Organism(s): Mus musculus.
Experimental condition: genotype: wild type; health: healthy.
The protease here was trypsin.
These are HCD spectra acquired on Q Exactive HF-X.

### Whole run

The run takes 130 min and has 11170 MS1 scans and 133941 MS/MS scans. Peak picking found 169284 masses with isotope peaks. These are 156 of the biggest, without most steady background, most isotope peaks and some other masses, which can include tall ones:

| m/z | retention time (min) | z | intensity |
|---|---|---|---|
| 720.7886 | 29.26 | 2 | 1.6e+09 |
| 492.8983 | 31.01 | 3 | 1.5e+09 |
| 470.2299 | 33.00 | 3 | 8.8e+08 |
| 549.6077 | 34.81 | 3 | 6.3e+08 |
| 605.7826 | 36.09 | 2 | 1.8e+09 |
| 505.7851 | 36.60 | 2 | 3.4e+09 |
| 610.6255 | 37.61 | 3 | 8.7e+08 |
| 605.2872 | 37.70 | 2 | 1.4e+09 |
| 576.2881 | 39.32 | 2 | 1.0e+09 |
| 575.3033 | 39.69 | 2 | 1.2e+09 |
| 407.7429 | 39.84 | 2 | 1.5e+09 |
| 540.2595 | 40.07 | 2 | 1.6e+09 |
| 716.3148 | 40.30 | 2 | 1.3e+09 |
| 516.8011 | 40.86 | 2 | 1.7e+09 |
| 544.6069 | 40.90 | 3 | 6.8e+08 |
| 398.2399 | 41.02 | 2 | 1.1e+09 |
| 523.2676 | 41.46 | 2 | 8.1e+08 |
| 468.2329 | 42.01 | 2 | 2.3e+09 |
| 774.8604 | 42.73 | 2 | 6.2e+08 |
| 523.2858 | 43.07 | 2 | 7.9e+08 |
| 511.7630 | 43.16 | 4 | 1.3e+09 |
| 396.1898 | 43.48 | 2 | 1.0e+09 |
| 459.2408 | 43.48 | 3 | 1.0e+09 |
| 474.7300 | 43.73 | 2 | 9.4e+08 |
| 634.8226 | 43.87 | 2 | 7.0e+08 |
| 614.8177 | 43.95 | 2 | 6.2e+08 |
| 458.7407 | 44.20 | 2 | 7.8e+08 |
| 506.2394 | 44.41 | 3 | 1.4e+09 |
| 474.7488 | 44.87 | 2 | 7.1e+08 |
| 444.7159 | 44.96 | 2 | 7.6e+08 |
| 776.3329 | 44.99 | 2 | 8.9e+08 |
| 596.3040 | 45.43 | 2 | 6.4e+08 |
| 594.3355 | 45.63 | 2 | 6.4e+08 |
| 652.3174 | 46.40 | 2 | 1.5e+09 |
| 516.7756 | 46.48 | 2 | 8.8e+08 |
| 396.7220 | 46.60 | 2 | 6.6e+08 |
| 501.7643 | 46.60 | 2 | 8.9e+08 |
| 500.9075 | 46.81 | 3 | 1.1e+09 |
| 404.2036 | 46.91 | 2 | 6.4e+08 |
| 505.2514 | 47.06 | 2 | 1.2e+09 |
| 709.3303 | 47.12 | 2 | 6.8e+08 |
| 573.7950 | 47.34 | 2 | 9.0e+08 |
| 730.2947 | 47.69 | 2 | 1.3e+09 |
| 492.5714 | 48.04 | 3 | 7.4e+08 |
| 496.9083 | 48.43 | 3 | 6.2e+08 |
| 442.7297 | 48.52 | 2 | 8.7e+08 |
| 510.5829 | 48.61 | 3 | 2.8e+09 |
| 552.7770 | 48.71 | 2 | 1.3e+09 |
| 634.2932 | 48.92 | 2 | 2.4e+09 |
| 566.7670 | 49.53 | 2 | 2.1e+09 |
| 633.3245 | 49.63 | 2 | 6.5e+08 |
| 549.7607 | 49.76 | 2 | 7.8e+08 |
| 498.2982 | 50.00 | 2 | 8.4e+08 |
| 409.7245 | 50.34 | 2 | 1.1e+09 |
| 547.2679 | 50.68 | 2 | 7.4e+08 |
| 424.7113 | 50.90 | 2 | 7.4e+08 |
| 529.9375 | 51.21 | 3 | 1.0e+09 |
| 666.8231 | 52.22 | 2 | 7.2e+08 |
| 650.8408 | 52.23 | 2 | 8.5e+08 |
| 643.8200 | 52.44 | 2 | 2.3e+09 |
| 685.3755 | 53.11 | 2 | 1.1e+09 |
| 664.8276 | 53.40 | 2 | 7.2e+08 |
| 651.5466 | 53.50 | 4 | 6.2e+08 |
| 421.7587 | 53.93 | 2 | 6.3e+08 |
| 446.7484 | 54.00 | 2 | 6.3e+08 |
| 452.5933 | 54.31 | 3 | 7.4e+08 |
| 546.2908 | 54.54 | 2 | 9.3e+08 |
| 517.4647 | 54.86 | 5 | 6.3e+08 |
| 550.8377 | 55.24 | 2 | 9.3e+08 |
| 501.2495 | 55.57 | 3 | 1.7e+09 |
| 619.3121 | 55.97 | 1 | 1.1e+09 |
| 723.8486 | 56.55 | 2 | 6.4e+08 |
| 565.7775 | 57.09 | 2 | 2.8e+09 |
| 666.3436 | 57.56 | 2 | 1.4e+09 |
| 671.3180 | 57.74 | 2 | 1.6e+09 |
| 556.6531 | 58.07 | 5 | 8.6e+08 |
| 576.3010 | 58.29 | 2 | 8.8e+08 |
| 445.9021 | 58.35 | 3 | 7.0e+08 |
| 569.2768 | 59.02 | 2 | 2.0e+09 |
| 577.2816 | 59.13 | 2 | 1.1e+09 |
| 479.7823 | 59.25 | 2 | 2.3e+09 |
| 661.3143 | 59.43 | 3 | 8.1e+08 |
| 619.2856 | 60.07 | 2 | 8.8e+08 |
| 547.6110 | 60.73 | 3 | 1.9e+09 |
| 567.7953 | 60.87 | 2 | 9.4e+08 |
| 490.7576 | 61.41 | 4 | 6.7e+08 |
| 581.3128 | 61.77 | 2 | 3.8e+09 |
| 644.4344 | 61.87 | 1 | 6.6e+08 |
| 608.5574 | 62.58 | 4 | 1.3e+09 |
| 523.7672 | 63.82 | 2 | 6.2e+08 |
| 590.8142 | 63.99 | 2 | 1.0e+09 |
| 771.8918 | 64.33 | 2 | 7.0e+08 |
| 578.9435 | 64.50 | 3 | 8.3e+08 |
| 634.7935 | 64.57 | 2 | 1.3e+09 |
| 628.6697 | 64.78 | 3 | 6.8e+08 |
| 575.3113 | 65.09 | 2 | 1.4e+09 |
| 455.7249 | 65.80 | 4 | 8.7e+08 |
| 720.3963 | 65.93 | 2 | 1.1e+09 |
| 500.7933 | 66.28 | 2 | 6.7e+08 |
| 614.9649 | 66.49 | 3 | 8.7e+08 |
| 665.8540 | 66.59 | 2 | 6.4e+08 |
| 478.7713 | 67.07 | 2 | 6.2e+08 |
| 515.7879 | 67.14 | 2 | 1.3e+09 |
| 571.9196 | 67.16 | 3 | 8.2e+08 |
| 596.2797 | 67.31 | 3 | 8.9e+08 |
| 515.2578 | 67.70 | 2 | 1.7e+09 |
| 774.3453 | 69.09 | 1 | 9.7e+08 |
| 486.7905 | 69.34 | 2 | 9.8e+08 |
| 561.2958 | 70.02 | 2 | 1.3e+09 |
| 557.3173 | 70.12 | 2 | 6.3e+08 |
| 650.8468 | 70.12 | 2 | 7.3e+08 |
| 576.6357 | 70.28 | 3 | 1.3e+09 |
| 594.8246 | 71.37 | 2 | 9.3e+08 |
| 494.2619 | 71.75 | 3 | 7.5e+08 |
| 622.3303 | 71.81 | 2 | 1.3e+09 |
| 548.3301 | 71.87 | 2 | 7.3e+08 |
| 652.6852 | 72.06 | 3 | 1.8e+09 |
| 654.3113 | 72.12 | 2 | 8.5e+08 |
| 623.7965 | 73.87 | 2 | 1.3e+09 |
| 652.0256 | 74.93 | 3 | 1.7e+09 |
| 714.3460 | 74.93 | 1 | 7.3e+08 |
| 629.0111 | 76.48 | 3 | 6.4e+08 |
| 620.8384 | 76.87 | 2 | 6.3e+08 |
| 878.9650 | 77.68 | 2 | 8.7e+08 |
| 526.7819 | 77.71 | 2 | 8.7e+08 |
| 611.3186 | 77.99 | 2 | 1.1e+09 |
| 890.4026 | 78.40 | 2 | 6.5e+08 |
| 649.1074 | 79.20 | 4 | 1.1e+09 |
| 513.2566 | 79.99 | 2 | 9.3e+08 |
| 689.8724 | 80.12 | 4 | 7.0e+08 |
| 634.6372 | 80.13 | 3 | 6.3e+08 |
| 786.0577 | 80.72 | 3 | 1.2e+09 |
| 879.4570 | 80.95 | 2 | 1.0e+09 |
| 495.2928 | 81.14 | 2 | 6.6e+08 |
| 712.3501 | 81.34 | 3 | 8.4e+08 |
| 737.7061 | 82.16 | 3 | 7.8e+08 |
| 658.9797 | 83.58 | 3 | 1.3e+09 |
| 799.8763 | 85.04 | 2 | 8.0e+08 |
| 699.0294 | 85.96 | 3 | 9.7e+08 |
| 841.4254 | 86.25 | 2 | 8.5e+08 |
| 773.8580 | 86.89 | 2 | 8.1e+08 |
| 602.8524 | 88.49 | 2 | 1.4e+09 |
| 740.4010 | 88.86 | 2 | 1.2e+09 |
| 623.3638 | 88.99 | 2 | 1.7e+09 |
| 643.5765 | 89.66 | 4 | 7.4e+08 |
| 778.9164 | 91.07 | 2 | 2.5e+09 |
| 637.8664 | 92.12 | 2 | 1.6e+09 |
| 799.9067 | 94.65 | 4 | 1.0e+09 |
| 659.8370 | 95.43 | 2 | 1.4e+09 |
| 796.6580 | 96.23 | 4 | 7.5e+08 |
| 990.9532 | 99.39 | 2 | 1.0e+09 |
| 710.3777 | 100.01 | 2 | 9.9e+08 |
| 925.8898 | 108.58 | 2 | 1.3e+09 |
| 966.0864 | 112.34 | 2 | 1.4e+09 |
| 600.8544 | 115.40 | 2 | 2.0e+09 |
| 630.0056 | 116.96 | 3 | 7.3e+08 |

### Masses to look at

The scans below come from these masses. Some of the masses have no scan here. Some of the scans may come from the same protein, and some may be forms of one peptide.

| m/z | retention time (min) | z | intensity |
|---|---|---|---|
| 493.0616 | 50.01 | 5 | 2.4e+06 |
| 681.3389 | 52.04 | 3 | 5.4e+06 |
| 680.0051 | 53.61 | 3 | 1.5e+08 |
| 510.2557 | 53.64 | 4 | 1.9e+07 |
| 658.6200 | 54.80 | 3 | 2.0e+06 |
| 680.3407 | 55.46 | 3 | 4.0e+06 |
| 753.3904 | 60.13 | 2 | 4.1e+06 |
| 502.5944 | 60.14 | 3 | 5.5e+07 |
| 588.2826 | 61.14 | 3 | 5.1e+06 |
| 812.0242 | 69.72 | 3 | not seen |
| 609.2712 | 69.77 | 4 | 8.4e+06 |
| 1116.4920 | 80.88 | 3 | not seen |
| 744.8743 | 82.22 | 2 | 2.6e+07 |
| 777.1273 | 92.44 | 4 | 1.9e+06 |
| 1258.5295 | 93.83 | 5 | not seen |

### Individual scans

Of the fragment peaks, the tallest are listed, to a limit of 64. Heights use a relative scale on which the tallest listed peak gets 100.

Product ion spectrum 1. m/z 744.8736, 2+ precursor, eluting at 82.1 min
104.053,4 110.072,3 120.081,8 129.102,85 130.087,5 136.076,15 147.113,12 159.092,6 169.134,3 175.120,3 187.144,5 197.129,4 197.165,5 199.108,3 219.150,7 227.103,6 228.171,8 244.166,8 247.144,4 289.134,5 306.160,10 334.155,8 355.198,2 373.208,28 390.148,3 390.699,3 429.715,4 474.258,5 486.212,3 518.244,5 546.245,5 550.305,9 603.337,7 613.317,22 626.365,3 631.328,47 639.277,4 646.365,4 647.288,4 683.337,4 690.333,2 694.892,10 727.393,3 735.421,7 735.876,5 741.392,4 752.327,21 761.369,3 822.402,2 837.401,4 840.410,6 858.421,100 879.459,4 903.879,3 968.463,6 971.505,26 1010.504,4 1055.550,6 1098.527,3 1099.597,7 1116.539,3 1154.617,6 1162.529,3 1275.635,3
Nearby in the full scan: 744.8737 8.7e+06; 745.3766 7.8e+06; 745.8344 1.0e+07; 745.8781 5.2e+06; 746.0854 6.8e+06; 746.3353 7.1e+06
Suggested sequence: C(pyrocam)FVKLPEGTTPEK (leaning)
From: Serotransferrin (Tf, Q921I1), if the peptide is right
Explained peaks:
104.053,4[?] 110.072,3[?] 120.081,8[immonium F] 129.102,85[y1-H2O] 130.087,5[y1-NH3] 136.076,15[?] 147.113,12[y1] 159.092,6[?] 169.134,3[?] 175.120,3[?] 187.144,5[?] 197.129,4[?] 197.165,5[?] 199.108,3[int TP] 219.150,7[int FV-CO] 227.103,6[int PE] 228.171,8[int VK] 244.166,8[?] 247.144,4[int FV] 289.134,5[?] 306.160,10[?] 334.155,8[?] 355.198,2[y3-H2O] 373.208,28[y3] 390.148,3[b3] 390.699,3[?] 429.715,4[y8++] 474.258,5[y4] 486.212,3[?] 518.244,5[b4] 546.245,5[?] 550.305,9[y10++] 603.337,7[a5] 613.317,22[b5-H2O] 626.365,3[?] 631.328,47[b5] 639.277,4[?] 646.365,4[?] 647.288,4[?] 683.337,4[?] 690.333,2[?] 694.892,10[?] 727.393,3[?] 735.421,7[?] 735.876,5[parent-H2O++] 741.392,4[?] 752.327,21[?] 761.369,3[y7] 822.402,2[?] 837.401,4[?] 840.410,6[?] 858.421,100[y8] 879.459,4[?] 903.879,3[?] 968.463,6[?] 971.505,26[y9] 1010.504,4[?] 1055.550,6[?] 1098.527,3[b10-H2O] 1099.597,7[y10] 1116.539,3[b10] 1154.617,6[?] 1162.529,3[?] 1275.635,3[?]

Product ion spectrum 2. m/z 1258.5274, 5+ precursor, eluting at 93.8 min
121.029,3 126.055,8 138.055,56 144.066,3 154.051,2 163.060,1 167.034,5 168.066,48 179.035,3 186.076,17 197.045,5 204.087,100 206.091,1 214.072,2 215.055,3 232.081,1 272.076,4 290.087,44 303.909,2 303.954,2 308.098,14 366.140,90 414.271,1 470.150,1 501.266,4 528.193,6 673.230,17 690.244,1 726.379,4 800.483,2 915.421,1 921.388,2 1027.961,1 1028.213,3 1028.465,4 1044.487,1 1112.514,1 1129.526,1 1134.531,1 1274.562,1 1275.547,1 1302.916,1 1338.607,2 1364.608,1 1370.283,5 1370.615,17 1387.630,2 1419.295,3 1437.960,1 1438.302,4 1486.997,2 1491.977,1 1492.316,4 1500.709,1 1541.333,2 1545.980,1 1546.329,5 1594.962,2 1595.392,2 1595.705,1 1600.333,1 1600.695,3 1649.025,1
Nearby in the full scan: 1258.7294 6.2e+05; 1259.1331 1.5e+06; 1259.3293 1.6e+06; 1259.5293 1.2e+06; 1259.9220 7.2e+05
Suggested sequence: none found

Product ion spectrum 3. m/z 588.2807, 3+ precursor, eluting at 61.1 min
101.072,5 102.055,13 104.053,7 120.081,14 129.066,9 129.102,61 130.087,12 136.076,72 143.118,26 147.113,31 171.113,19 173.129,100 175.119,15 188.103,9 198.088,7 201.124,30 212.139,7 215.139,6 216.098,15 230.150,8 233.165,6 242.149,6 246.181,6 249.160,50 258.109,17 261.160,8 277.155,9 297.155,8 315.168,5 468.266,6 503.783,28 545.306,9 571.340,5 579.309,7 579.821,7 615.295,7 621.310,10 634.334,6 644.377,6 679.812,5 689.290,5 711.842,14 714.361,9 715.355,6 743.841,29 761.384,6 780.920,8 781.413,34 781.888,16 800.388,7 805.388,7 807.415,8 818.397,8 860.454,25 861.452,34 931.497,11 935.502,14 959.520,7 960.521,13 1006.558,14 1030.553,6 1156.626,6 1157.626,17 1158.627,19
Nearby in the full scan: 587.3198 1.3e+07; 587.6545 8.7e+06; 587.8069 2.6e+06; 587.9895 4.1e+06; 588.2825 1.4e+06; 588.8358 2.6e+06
Suggested sequence: YLGAEYMQSVGNM(ox)RK (confident)
From: Serotransferrin (Tf, Q921I1)
Explained peaks:
101.072,5[immonium Q] 102.055,13[immonium E] 104.053,7[immonium M] 120.081,14[?] 129.066,9[?] 129.102,61[y1-H2O] 130.087,12[y1-NH3] 136.076,72[immonium Y] 143.118,26[?] 147.113,31[y1] 171.113,19[?] 173.129,100[?] 175.119,15[?] 188.103,9[?] 198.088,7[?] 201.124,30[?] 212.139,7[?] 215.139,6[?] 216.098,15[?] 230.150,8[?] 233.165,6[?] 242.149,6[int LGA] 246.181,6[?] 249.160,50[a2] 258.109,17[int GAE] 261.160,8[?] 277.155,9[b2] 297.155,8[int QSV-H2O] 315.168,5[int QSV] 468.266,6[?] 503.783,28[?] 545.306,9[?] 571.340,5[?] 579.309,7[?] 579.821,7[?] 615.295,7[y10++] 621.310,10[y5] 634.334,6[?] 644.377,6[?] 679.812,5[y11++] 689.290,5[?] 711.842,14[y13-CH4SO++] 714.361,9[?] 715.355,6[?] 743.841,29[y13++] 761.384,6[?] 780.920,8[?] 781.413,34[?] 781.888,16[?] 800.388,7[y14++] 805.388,7[?] 807.415,8[y7] 818.397,8[?] 860.454,25[?] 861.452,34[?] 931.497,11[?] 935.502,14[?] 959.520,7[?] 960.521,13[?] 1006.558,14[?] 1030.553,6[?] 1156.626,6[?] 1157.626,17[?] 1158.627,19[?]

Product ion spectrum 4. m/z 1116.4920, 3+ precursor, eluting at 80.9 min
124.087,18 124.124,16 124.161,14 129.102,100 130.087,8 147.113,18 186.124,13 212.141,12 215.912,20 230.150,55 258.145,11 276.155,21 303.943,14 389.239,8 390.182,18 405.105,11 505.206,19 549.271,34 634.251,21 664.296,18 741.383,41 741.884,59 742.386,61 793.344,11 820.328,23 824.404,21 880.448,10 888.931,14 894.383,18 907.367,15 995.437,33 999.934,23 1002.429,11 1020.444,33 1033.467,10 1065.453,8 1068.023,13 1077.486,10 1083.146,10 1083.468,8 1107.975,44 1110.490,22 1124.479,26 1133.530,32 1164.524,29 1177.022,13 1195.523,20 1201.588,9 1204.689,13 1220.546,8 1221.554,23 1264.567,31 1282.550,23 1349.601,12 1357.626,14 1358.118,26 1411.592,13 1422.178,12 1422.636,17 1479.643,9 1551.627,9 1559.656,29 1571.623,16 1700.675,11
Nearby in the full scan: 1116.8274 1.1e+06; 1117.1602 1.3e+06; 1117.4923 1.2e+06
Suggested sequence: TKC(cam)DEWSIISEGKIEC(cam)ESAETTEDC(cam)IEK (confident)
From: Serotransferrin (Tf, Q921I1)
Explained peaks:
124.087,18[?] 124.124,16[?] 124.161,14[?] 129.102,100[y1-H2O] 130.087,8[y1-NH3] 147.113,18[y1] 186.124,13[int GK] 212.141,12[b2-H2O] 215.912,20[?] 230.150,55[b2] 258.145,11[y2-H2O] 276.155,21[y2] 303.943,14[?] 389.239,8[y3] 390.182,18[b3] 405.105,11[int C(cam)DE] 505.206,19[b4] 549.271,34[y4] 634.251,21[b5] 664.296,18[y5] 741.383,41[?] 741.884,59[?] 742.386,61[?] 793.344,11[y6] 820.328,23[b6] 824.404,21[b14++] 880.448,10[?] 888.931,14[b15++] 894.383,18[y7] 907.367,15[b7] 995.437,33[y8] 999.934,23[y17++] 1002.429,11[b8-H2O] 1020.444,33[b8] 1033.467,10[b17++] 1065.453,8[?] 1068.023,13[?] 1077.486,10[?] 1083.146,10[?] 1083.468,8[?] 1107.975,44[y19++] 1110.490,22[parent-H2O+++] 1124.479,26[y9] 1133.530,32[b9] 1164.524,29[y20++] 1177.022,13[b20++] 1195.523,20[y10] 1201.588,9[?] 1204.689,13[?] 1220.546,8[b10] 1221.554,23[?] 1264.567,31[y22++] 1282.550,23[y11] 1349.601,12[b11] 1357.626,14[y23++] 1358.118,26[y23++ isotope] 1411.592,13[y12] 1422.178,12[?] 1422.636,17[?] 1479.643,9[y25++] 1551.627,9[?] 1559.656,29[y26++] 1571.623,16[y13] 1700.675,11[y14]

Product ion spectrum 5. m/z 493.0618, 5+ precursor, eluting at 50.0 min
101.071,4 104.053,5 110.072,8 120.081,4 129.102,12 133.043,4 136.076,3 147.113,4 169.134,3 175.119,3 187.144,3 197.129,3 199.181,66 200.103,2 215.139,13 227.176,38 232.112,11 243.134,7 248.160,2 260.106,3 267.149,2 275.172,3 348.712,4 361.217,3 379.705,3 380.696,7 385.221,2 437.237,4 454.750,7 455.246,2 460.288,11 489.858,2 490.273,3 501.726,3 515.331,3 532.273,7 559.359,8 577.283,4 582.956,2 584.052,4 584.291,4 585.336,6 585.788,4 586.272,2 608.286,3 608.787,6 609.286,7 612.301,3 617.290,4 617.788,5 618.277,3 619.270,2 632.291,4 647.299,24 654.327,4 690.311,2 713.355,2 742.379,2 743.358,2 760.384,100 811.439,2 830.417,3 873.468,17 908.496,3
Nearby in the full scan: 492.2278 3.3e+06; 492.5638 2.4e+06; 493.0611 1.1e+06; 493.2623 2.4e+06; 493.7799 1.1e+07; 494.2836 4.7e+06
Suggested sequence: KPVKDFASC(cam)HLAQAPN(deam)HVVVSR (confident)
From: Serotransferrin (Tf, Q921I1)
Explained peaks:
101.071,4[immonium Q] 104.053,5[?] 110.072,8[immonium H] 120.081,4[immonium F] 129.102,12[?] 133.043,4[immonium C(cam)] 136.076,3[?] 147.113,4[?] 169.134,3[?] 175.119,3[y1] 187.144,3[?] 197.129,3[?] 199.181,66[?] 200.103,2[?] 215.139,13[?] 227.176,38[?] 232.112,11[?] 243.134,7[?] 248.160,2[?] 260.106,3[?] 267.149,2[?] 275.172,3[?] 348.712,4[y6++] 361.217,3[y3] 379.705,3[?] 380.696,7[?] 385.221,2[b7-NH3++] 437.237,4[b8++] 454.750,7[y8++] 455.246,2[?] 460.288,11[y4] 489.858,2[?] 490.273,3[y9++] 501.726,3[?] 515.331,3[?] 532.273,7[?] 559.359,8[y5] 577.283,4[b10-NH3++] 582.956,2[y16+++] 584.052,4[?] 584.291,4[?] 585.336,6[?] 585.788,4[b10++] 586.272,2[?] 608.286,3[?] 608.787,6[?] 609.286,7[?] 612.301,3[?] 617.290,4[?] 617.788,5[?] 618.277,3[?] 619.270,2[?] 632.291,4[?] 647.299,24[?] 654.327,4[?] 690.311,2[?] 713.355,2[?] 742.379,2[?] 743.358,2[?] 760.384,100[?] 811.439,2[y7] 830.417,3[?] 873.468,17[b8] 908.496,3[y8]

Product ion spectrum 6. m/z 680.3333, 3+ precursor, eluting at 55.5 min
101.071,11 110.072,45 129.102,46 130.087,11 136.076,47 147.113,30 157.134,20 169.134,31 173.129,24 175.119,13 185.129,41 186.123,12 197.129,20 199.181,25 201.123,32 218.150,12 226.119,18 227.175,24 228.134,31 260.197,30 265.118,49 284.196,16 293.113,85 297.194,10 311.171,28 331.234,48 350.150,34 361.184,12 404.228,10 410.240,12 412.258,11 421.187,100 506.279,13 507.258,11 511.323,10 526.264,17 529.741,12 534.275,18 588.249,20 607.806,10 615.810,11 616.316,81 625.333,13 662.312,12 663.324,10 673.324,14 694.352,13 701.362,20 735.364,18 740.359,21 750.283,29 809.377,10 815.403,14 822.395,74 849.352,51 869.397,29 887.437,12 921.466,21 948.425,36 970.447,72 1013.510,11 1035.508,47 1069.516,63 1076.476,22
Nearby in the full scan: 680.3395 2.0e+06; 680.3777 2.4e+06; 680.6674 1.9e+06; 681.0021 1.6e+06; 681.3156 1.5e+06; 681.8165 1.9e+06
Suggested sequence: HQTVLDN(deam)TEGKNPAEWAK (fairly confident)
From: Serotransferrin (Tf, Q921I1)
Explained peaks:
101.071,11[immonium Q] 110.072,45[immonium H] 129.102,46[y1-H2O] 130.087,11[y1-NH3] 136.076,47[?] 147.113,30[y1] 157.134,20[?] 169.134,31[?] 173.129,24[?] 175.119,13[?] 185.129,41[?] 186.123,12[?] 197.129,20[?] 199.181,25[?] 201.123,32[y2-NH3] 218.150,12[y2] 226.119,18[?] 227.175,24[?] 228.134,31[?] 260.197,30[?] 265.118,49[?] 284.196,16[?] 293.113,85[?] 297.194,10[?] 311.171,28[?] 331.234,48[?] 350.150,34[b3-NH3] 361.184,12[?] 404.228,10[y3] 410.240,12[?] 412.258,11[?] 421.187,100[?] 506.279,13[?] 507.258,11[?] 511.323,10[?] 526.264,17[?] 529.741,12[?] 534.275,18[?] 588.249,20[?] 607.806,10[?] 615.810,11[y11++] 616.316,81[?] 625.333,13[?] 662.312,12[?] 663.324,10[?] 673.324,14[y12++] 694.352,13[b6] 701.362,20[y6] 735.364,18[?] 740.359,21[?] 750.283,29[?] 809.377,10[b7] 815.403,14[y7] 822.395,74[?] 849.352,51[?] 869.397,29[?] 887.437,12[y16++] 921.466,21[?] 948.425,36[?] 970.447,72[?] 1013.510,11[?] 1035.508,47[?] 1069.516,63[?] 1076.476,22[?]

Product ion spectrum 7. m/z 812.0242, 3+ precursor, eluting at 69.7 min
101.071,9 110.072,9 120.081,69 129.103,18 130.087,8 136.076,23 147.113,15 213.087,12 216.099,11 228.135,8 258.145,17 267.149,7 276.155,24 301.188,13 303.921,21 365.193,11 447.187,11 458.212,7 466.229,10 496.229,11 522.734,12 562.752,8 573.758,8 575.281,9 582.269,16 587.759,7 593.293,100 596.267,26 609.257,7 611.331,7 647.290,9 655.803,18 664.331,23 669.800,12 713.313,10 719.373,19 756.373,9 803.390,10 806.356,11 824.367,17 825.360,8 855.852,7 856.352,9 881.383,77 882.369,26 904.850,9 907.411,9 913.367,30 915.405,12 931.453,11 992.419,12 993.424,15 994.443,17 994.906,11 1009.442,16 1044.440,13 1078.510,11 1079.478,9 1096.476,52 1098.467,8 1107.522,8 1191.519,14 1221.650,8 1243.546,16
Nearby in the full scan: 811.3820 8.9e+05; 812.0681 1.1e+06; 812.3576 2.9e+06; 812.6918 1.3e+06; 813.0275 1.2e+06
Suggested sequence: INHC(cam)KFDEFFSQGC(cam)APGYEK (confident)
From: Serotransferrin (Tf, Q921I1)
Explained peaks:
101.071,9[immonium Q] 110.072,9[immonium H] 120.081,69[immonium F] 129.103,18[y1-H2O] 130.087,8[y1-NH3] 136.076,23[immonium Y] 147.113,15[y1] 213.087,12[?] 216.099,11[int SQ] 228.135,8[b2] 258.145,17[y2-H2O] 267.149,7[?] 276.155,24[y2] 301.188,13[?] 303.921,21[?] 365.193,11[b3] 447.187,11[int PGYE] 458.212,7[b7++] 466.229,10[?] 496.229,11[?] 522.734,12[b8++] 562.752,8[?] 573.758,8[?] 575.281,9[y5-H2O] 582.269,16[?] 587.759,7[b9-NH3++] 593.293,100[y5] 596.267,26[b9++] 609.257,7[?] 611.331,7[?] 647.290,9[?] 655.803,18[?] 664.331,23[y6] 669.800,12[b10++] 713.313,10[b11++] 719.373,19[?] 756.373,9[?] 803.390,10[?] 806.356,11[parent-NH3+++] 824.367,17[y7] 825.360,8[?] 855.852,7[?] 856.352,9[?] 881.383,77[y8] 882.369,26[y15-H2O++] 904.850,9[?] 907.411,9[?] 913.367,30[?] 915.405,12[b7] 931.453,11[?] 992.419,12[y9-NH3] 993.424,15[y9-NH3 isotope] 994.443,17[?] 994.906,11[?] 1009.442,16[y9] 1044.440,13[?] 1078.510,11[?] 1079.478,9[?] 1096.476,52[y10] 1098.467,8[?] 1107.522,8[?] 1191.519,14[b9] 1221.650,8[?] 1243.546,16[y11]

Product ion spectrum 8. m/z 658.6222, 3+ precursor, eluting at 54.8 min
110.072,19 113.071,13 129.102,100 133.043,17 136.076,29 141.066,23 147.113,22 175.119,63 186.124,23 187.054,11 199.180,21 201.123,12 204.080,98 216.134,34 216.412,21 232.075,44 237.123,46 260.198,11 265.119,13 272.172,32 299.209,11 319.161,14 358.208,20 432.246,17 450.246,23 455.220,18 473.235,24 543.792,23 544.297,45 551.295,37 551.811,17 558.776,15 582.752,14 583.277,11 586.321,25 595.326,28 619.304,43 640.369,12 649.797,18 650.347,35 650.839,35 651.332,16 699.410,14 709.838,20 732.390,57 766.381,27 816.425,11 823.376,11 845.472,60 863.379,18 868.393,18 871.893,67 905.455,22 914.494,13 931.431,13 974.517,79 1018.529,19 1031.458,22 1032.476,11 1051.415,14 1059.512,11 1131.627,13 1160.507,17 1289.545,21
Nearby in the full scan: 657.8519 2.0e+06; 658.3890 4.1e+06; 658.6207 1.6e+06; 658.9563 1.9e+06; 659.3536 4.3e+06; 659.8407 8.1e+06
Suggested sequence: C(cam)APNNKEEYN(-nh3)GYTGAFR (leaning)
From: Serotransferrin (Tf, Q921I1), if the peptide is right
Explained peaks:
110.072,19[?] 113.071,13[?] 129.102,100[?] 133.043,17[a1] 136.076,29[immonium Y] 141.066,23[?] 147.113,22[?] 175.119,63[y1] 186.124,23[?] 187.054,11[?] 199.180,21[?] 201.123,12[?] 204.080,98[a2] 216.134,34[?] 216.412,21[?] 232.075,44[b2] 237.123,46[?] 260.198,11[?] 265.119,13[?] 272.172,32[?] 299.209,11[?] 319.161,14[?] 358.208,20[?] 432.246,17[?] 450.246,23[y4] 455.220,18[?] 473.235,24[?] 543.792,23[?] 544.297,45[?] 551.295,37[y5] 551.811,17[?] 558.776,15[?] 582.752,14[?] 583.277,11[?] 586.321,25[?] 595.326,28[?] 619.304,43[?] 640.369,12[?] 649.797,18[?] 650.347,35[?] 650.839,35[?] 651.332,16[?] 699.410,14[?] 709.838,20[?] 732.390,57[?] 766.381,27[?] 816.425,11[?] 823.376,11[y14++] 845.472,60[?] 863.379,18[y15-NH3++] 868.393,18[y8] 871.893,67[y15++] 905.455,22[?] 914.494,13[?] 931.431,13[?] 974.517,79[?] 1018.529,19[?] 1031.458,22[y9] 1032.476,11[?] 1051.415,14[?] 1059.512,11[?] 1131.627,13[?] 1160.507,17[y10] 1289.545,21[y11]

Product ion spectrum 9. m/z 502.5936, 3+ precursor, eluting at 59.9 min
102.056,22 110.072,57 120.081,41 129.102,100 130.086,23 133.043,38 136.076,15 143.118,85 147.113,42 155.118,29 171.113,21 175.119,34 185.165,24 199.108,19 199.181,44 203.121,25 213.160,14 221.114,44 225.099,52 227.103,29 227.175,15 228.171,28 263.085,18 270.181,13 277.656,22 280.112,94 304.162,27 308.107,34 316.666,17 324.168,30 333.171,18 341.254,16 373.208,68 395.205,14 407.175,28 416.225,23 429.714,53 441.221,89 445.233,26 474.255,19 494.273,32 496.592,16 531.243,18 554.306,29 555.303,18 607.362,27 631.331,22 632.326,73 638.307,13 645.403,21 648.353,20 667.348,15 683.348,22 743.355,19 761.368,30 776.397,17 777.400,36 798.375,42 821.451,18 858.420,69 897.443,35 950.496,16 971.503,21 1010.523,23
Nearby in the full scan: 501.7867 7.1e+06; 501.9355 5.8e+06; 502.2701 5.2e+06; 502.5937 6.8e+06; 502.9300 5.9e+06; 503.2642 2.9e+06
Suggested sequence: C(cam)FVKLPEGTTPEK (confident)
From: Serotransferrin (Tf, Q921I1)
Explained peaks:
102.056,22[immonium E] 110.072,57[?] 120.081,41[immonium F] 129.102,100[y1-H2O] 130.086,23[y1-NH3] 133.043,38[a1] 136.076,15[?] 143.118,85[?] 147.113,42[y1] 155.118,29[?] 171.113,21[?] 175.119,34[?] 185.165,24[?] 199.108,19[?] 199.181,44[?] 203.121,25[?] 213.160,14[?] 221.114,44[?] 225.099,52[?] 227.103,29[?] 227.175,15[?] 228.171,28[?] 263.085,18[?] 270.181,13[?] 277.656,22[?] 280.112,94[a2] 304.162,27[?] 308.107,34[b2] 316.666,17[y6++] 324.168,30[?] 333.171,18[?] 341.254,16[int VKL] 373.208,68[y3] 395.205,14[?] 407.175,28[b3] 416.225,23[?] 429.714,53[y8++] 441.221,89[?] 445.233,26[?] 474.255,19[y4] 494.273,32[?] 496.592,16[parent-H2O+++] 531.243,18[?] 554.306,29[?] 555.303,18[?] 607.362,27[?] 631.331,22[b5-NH3] 632.326,73[y6] 638.307,13[?] 645.403,21[?] 648.353,20[b5] 667.348,15[?] 683.348,22[?] 743.355,19[y7-H2O] 761.368,30[y7] 776.397,17[?] 777.400,36[?] 798.375,42[?] 821.451,18[?] 858.420,69[y8] 897.443,35[?] 950.496,16[?] 971.503,21[y9] 1010.523,23[?]
Another precursor seems to contribute: GISHVIVDEIHER/3 at m/z 501.94, with b2 171.11, y1 175.12, y2 304.16, b4 395.21, y3 441.22, b5 494.27, y4 554.31, y5 683.35, y6 798.38, b8 821.45, y7 897.44, b9 950.50, y8 1010.52

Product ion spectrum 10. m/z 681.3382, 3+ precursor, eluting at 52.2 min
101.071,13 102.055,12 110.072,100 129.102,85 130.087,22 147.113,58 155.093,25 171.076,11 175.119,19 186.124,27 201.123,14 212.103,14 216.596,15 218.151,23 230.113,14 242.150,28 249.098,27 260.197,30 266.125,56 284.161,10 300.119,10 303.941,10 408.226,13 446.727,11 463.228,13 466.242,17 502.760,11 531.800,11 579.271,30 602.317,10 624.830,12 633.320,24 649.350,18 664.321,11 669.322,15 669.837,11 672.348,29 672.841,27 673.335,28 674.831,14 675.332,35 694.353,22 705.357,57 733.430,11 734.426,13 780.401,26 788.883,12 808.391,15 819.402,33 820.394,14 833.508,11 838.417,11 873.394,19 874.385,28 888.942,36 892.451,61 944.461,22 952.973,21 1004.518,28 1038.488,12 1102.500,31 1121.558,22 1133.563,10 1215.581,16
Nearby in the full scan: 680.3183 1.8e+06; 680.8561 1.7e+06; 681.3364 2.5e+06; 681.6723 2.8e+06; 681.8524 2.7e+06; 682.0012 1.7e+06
Compared with scan 6, this peptide measures about 3.01 Da heavier. Recurring here: that scan's b6, y1 and y2. Moved by the same mass, divided by the ion's charge: scan 6's y12++ to 674.83, y16++ to 888.94.
Suggested sequence: HQTVLDNTEGKNPAEW(kyn)AK (fairly confident)
From: Serotransferrin (Tf, Q921I1)
Explained peaks:
101.071,13[immonium Q] 102.055,12[immonium E] 110.072,100[immonium H] 129.102,85[y1-H2O] 130.087,22[y1-NH3] 147.113,58[y1] 155.093,25[?] 171.076,11[?] 175.119,19[?] 186.124,27[int GK] 201.123,14[y2-NH3] 212.103,14[int NP] 216.596,15[?] 218.151,23[y2] 230.113,14[int QT] 242.150,28[?] 249.098,27[b2-NH3] 260.197,30[?] 266.125,56[b2] 284.161,10[?] 300.119,10[?] 303.941,10[?] 408.226,13[y3] 446.727,11[?] 463.228,13[?] 466.242,17[b4] 502.760,11[y9++] 531.800,11[?] 579.271,30[?] 602.317,10[?] 624.830,12[?] 633.320,24[?] 649.350,18[?] 664.321,11[?] 669.322,15[b12++] 669.837,11[?] 672.348,29[?] 672.841,27[?] 673.335,28[?] 674.831,14[y12++] 675.332,35[parent-H2O+++] 694.353,22[b6] 705.357,57[y6] 733.430,11[?] 734.426,13[?] 780.401,26[a7] 788.883,12[y14++] 808.391,15[b7] 819.402,33[y7] 820.394,14[?] 833.508,11[?] 838.417,11[y15++] 873.394,19[?] 874.385,28[?] 888.942,36[y16++] 892.451,61[?] 944.461,22[y17-NH3++] 952.973,21[y17++] 1004.518,28[y9] 1038.488,12[b9] 1102.500,31[?] 1121.558,22[?] 1133.563,10[y10] 1215.581,16[?]

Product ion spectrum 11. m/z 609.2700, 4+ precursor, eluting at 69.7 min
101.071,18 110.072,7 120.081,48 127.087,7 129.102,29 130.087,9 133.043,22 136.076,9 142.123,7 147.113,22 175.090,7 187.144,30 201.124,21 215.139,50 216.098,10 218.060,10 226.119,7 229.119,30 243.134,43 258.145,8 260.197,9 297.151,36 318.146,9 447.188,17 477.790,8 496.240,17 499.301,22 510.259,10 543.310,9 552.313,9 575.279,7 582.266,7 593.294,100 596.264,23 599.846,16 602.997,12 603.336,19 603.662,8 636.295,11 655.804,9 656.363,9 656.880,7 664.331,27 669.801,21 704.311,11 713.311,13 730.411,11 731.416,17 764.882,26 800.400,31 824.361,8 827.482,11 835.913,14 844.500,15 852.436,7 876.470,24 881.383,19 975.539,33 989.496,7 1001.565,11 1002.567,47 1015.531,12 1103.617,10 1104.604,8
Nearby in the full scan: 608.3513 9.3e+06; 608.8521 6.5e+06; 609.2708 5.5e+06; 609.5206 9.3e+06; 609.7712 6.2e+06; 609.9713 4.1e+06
The same neutral mass as scan 7, in a different charge state and at about the same time. The peaks in common include scan 7's b9++, b10++, b11++, y1, y5, y6, y7 and y8.
Suggested sequence: INHC(cam)KFDEFFSQGC(cam)APGYEK (confident)
From: Serotransferrin (Tf, Q921I1)
Explained peaks:
101.071,18[immonium Q] 110.072,7[immonium H] 120.081,48[immonium F] 127.087,7[?] 129.102,29[y1-H2O] 130.087,9[y1-NH3] 133.043,22[immonium C(cam)] 136.076,9[immonium Y] 142.123,7[?] 147.113,22[y1] 175.090,7[?] 187.144,30[?] 201.124,21[?] 215.139,50[?] 216.098,10[?] 218.060,10[?] 226.119,7[int APG] 229.119,30[?] 243.134,43[?] 258.145,8[y2-H2O] 260.197,9[?] 297.151,36[y5++] 318.146,9[int PGY] 447.188,17[int PGYE] 477.790,8[?] 496.240,17[y4] 499.301,22[?] 510.259,10[?] 543.310,9[?] 552.313,9[?] 575.279,7[y5-H2O] 582.266,7[?] 593.294,100[y5] 596.264,23[b9++] 599.846,16[?] 602.997,12[?] 603.336,19[?] 603.662,8[?] 636.295,11[b5-NH3] 655.804,9[?] 656.363,9[?] 656.880,7[?] 664.331,27[y6] 669.801,21[b10++] 704.311,11[b11-H2O++] 713.311,13[b11++] 730.411,11[?] 731.416,17[?] 764.882,26[?] 800.400,31[?] 824.361,8[y7] 827.482,11[?] 835.913,14[?] 844.500,15[?] 852.436,7[?] 876.470,24[?] 881.383,19[y8] 975.539,33[?] 989.496,7[?] 1001.565,11[?] 1002.567,47[?] 1015.531,12[?] 1103.617,10[?] 1104.604,8[?]

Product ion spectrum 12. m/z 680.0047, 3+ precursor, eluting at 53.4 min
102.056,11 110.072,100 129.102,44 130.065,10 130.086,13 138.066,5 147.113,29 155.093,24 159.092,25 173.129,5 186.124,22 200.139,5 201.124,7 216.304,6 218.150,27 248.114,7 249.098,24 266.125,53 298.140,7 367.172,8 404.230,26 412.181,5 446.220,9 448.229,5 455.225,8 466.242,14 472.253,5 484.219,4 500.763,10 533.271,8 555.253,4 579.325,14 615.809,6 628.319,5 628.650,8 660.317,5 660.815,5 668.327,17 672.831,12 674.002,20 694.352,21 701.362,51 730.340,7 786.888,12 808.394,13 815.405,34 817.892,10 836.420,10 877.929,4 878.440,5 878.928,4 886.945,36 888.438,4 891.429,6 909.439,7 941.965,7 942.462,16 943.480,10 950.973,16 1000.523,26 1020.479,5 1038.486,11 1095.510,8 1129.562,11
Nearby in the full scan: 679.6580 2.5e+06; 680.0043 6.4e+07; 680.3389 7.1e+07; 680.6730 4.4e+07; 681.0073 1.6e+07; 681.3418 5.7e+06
Relative to scan 6, this peptide measures about 0.99 Da lighter. Recurring here: scan 6's b6, y1, y2, y3, y6, y7 and y11++. Moved by the same mass, divided by the ion's charge: scan 6's b7 to 808.39, y12++ to 672.83, y16++ to 886.95.
Suggested sequence: HQTVLDNTEGKNPAEWAK (confident)
From: Serotransferrin (Tf, Q921I1)
Explained peaks:
102.056,11[immonium E] 110.072,100[immonium H] 129.102,44[y1-H2O] 130.065,10[?] 130.086,13[y1-NH3] 138.066,5[?] 147.113,29[y1] 155.093,24[?] 159.092,25[immonium W] 173.129,5[?] 186.124,22[int GK] 200.139,5[y2-H2O] 201.124,7[y2-NH3] 216.304,6[?] 218.150,27[y2] 248.114,7[b2-H2O] 249.098,24[b2-NH3] 266.125,53[b2] 298.140,7[int PAE] 367.172,8[b3] 404.230,26[y3] 412.181,5[int NPAE] 446.220,9[b8-H2O++] 448.229,5[b4-H2O] 455.225,8[b8++] 466.242,14[b4] 472.253,5[y8++] 484.219,4[int PAEW] 500.763,10[y9++] 533.271,8[y4] 555.253,4[int PAEWA] 579.325,14[b5] 615.809,6[y11++] 628.319,5[?] 628.650,8[?] 660.317,5[b12-H2O++] 660.815,5[b12-NH3++] 668.327,17[?] 672.831,12[y12++] 674.002,20[parent-H2O+++] 694.352,21[b6] 701.362,51[y6] 730.340,7[y13++] 786.888,12[y14++] 808.394,13[b7] 815.405,34[y7] 817.892,10[b15++] 836.420,10[y15++] 877.929,4[?] 878.440,5[?] 878.928,4[?] 886.945,36[y16++] 888.438,4[?] 891.429,6[b8-H2O] 909.439,7[b8] 941.965,7[y17-H2O++] 942.462,16[y17-NH3++] 943.480,10[?] 950.973,16[y17++] 1000.523,26[y9] 1020.479,5[b9-H2O] 1038.486,11[b9] 1095.510,8[b10] 1129.562,11[y10]

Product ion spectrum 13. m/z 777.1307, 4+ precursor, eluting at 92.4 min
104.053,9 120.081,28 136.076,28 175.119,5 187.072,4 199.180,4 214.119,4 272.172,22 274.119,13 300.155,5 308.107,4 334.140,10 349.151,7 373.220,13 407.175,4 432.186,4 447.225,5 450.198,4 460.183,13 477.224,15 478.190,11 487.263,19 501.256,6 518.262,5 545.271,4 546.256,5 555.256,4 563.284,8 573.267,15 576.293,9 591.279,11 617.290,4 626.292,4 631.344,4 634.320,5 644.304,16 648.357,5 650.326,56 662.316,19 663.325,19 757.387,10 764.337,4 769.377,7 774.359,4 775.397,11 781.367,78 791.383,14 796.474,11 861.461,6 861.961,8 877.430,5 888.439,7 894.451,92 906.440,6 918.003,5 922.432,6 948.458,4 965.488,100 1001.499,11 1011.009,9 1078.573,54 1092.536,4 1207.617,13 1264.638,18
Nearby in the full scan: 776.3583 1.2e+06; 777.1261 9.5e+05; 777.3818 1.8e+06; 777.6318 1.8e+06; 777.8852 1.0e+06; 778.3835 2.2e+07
Against scan 9, this peptide measures about 1599.73 Da heavier. Recurring here: that scan's b2, b3 and b5.
Suggested sequence: C(cam)FVKLPEGTTPEKYLGAEYMQSVGNMR (fairly confident)
From: Serotransferrin (Tf, Q921I1)
Explained peaks:
104.053,9[immonium M] 120.081,28[immonium F] 136.076,28[immonium Y] 175.119,5[y1] 187.072,4[?] 199.180,4[?] 214.119,4[?] 272.172,22[?] 274.119,13[?] 300.155,5[?] 308.107,4[b2] 334.140,10[?] 349.151,7[?] 373.220,13[?] 407.175,4[b3] 432.186,4[?] 447.225,5[?] 450.198,4[?] 460.183,13[?] 477.224,15[y4] 478.190,11[?] 487.263,19[?] 501.256,6[?] 518.262,5[?] 545.271,4[?] 546.256,5[?] 555.256,4[?] 563.284,8[?] 573.267,15[?] 576.293,9[y5] 591.279,11[?] 617.290,4[?] 626.292,4[?] 631.344,4[?] 634.320,5[?] 644.304,16[?] 648.357,5[b5] 650.326,56[?] 662.316,19[?] 663.325,19[y6] 757.387,10[?] 764.337,4[?] 769.377,7[?] 774.359,4[y7-NH3] 775.397,11[?] 781.367,78[?] 791.383,14[y7] 796.474,11[?] 861.461,6[?] 861.961,8[?] 877.430,5[?] 888.439,7[?] 894.451,92[?] 906.440,6[?] 918.003,5[?] 922.432,6[y8] 948.458,4[?] 965.488,100[?] 1001.499,11[?] 1011.009,9[b18++] 1078.573,54[?] 1092.536,4[b19++] 1207.617,13[?] 1264.638,18[?]

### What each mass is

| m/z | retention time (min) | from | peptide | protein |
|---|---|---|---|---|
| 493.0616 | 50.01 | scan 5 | KPVKDFASC(cam)HLAQAPN(deam)HVVVSR | Tf |
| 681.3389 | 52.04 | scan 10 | HQTVLDNTEGKNPAEW(kyn)AK | Tf |
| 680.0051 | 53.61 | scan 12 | HQTVLDNTEGKNPAEWAK | Tf |
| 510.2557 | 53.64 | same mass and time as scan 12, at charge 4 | HQTVLDNTEGKNPAEWAK | Tf |
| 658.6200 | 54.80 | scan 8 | C(cam)APNNKEEYN(-nh3)GYTGAFR (uncertain) | Tf, if the peptide is right |
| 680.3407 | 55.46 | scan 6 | HQTVLDN(deam)TEGKNPAEWAK | Tf |
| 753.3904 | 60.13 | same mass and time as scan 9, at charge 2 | C(cam)FVKLPEGTTPEK | Tf |
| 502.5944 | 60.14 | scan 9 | C(cam)FVKLPEGTTPEK | Tf |
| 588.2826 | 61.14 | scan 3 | YLGAEYMQSVGNM(ox)RK | Tf |
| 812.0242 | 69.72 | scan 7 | INHC(cam)KFDEFFSQGC(cam)APGYEK | Tf |
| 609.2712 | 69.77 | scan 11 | INHC(cam)KFDEFFSQGC(cam)APGYEK | Tf |
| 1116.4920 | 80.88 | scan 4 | TKC(cam)DEWSIISEGKIEC(cam)ESAETTEDC(cam)IEK | Tf |
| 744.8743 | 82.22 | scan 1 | C(pyrocam)FVKLPEGTTPEK (uncertain) | Tf, if the peptide is right |
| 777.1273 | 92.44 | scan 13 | C(cam)FVKLPEGTTPEKYLGAEYMQSVGNMR | Tf |
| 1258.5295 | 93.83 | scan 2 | unknown | - |

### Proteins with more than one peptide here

- Scans 3, 4, 5, 6, 7, 9, 10, 11, 12 and 13: 7 peptides of Serotransferrin (Tf, Q921I1). These scans cover residues 371-398, 493-512, 555-572, 589-610 and 655-682 of its 697 residues. Scans 1 and 8 may belong here too.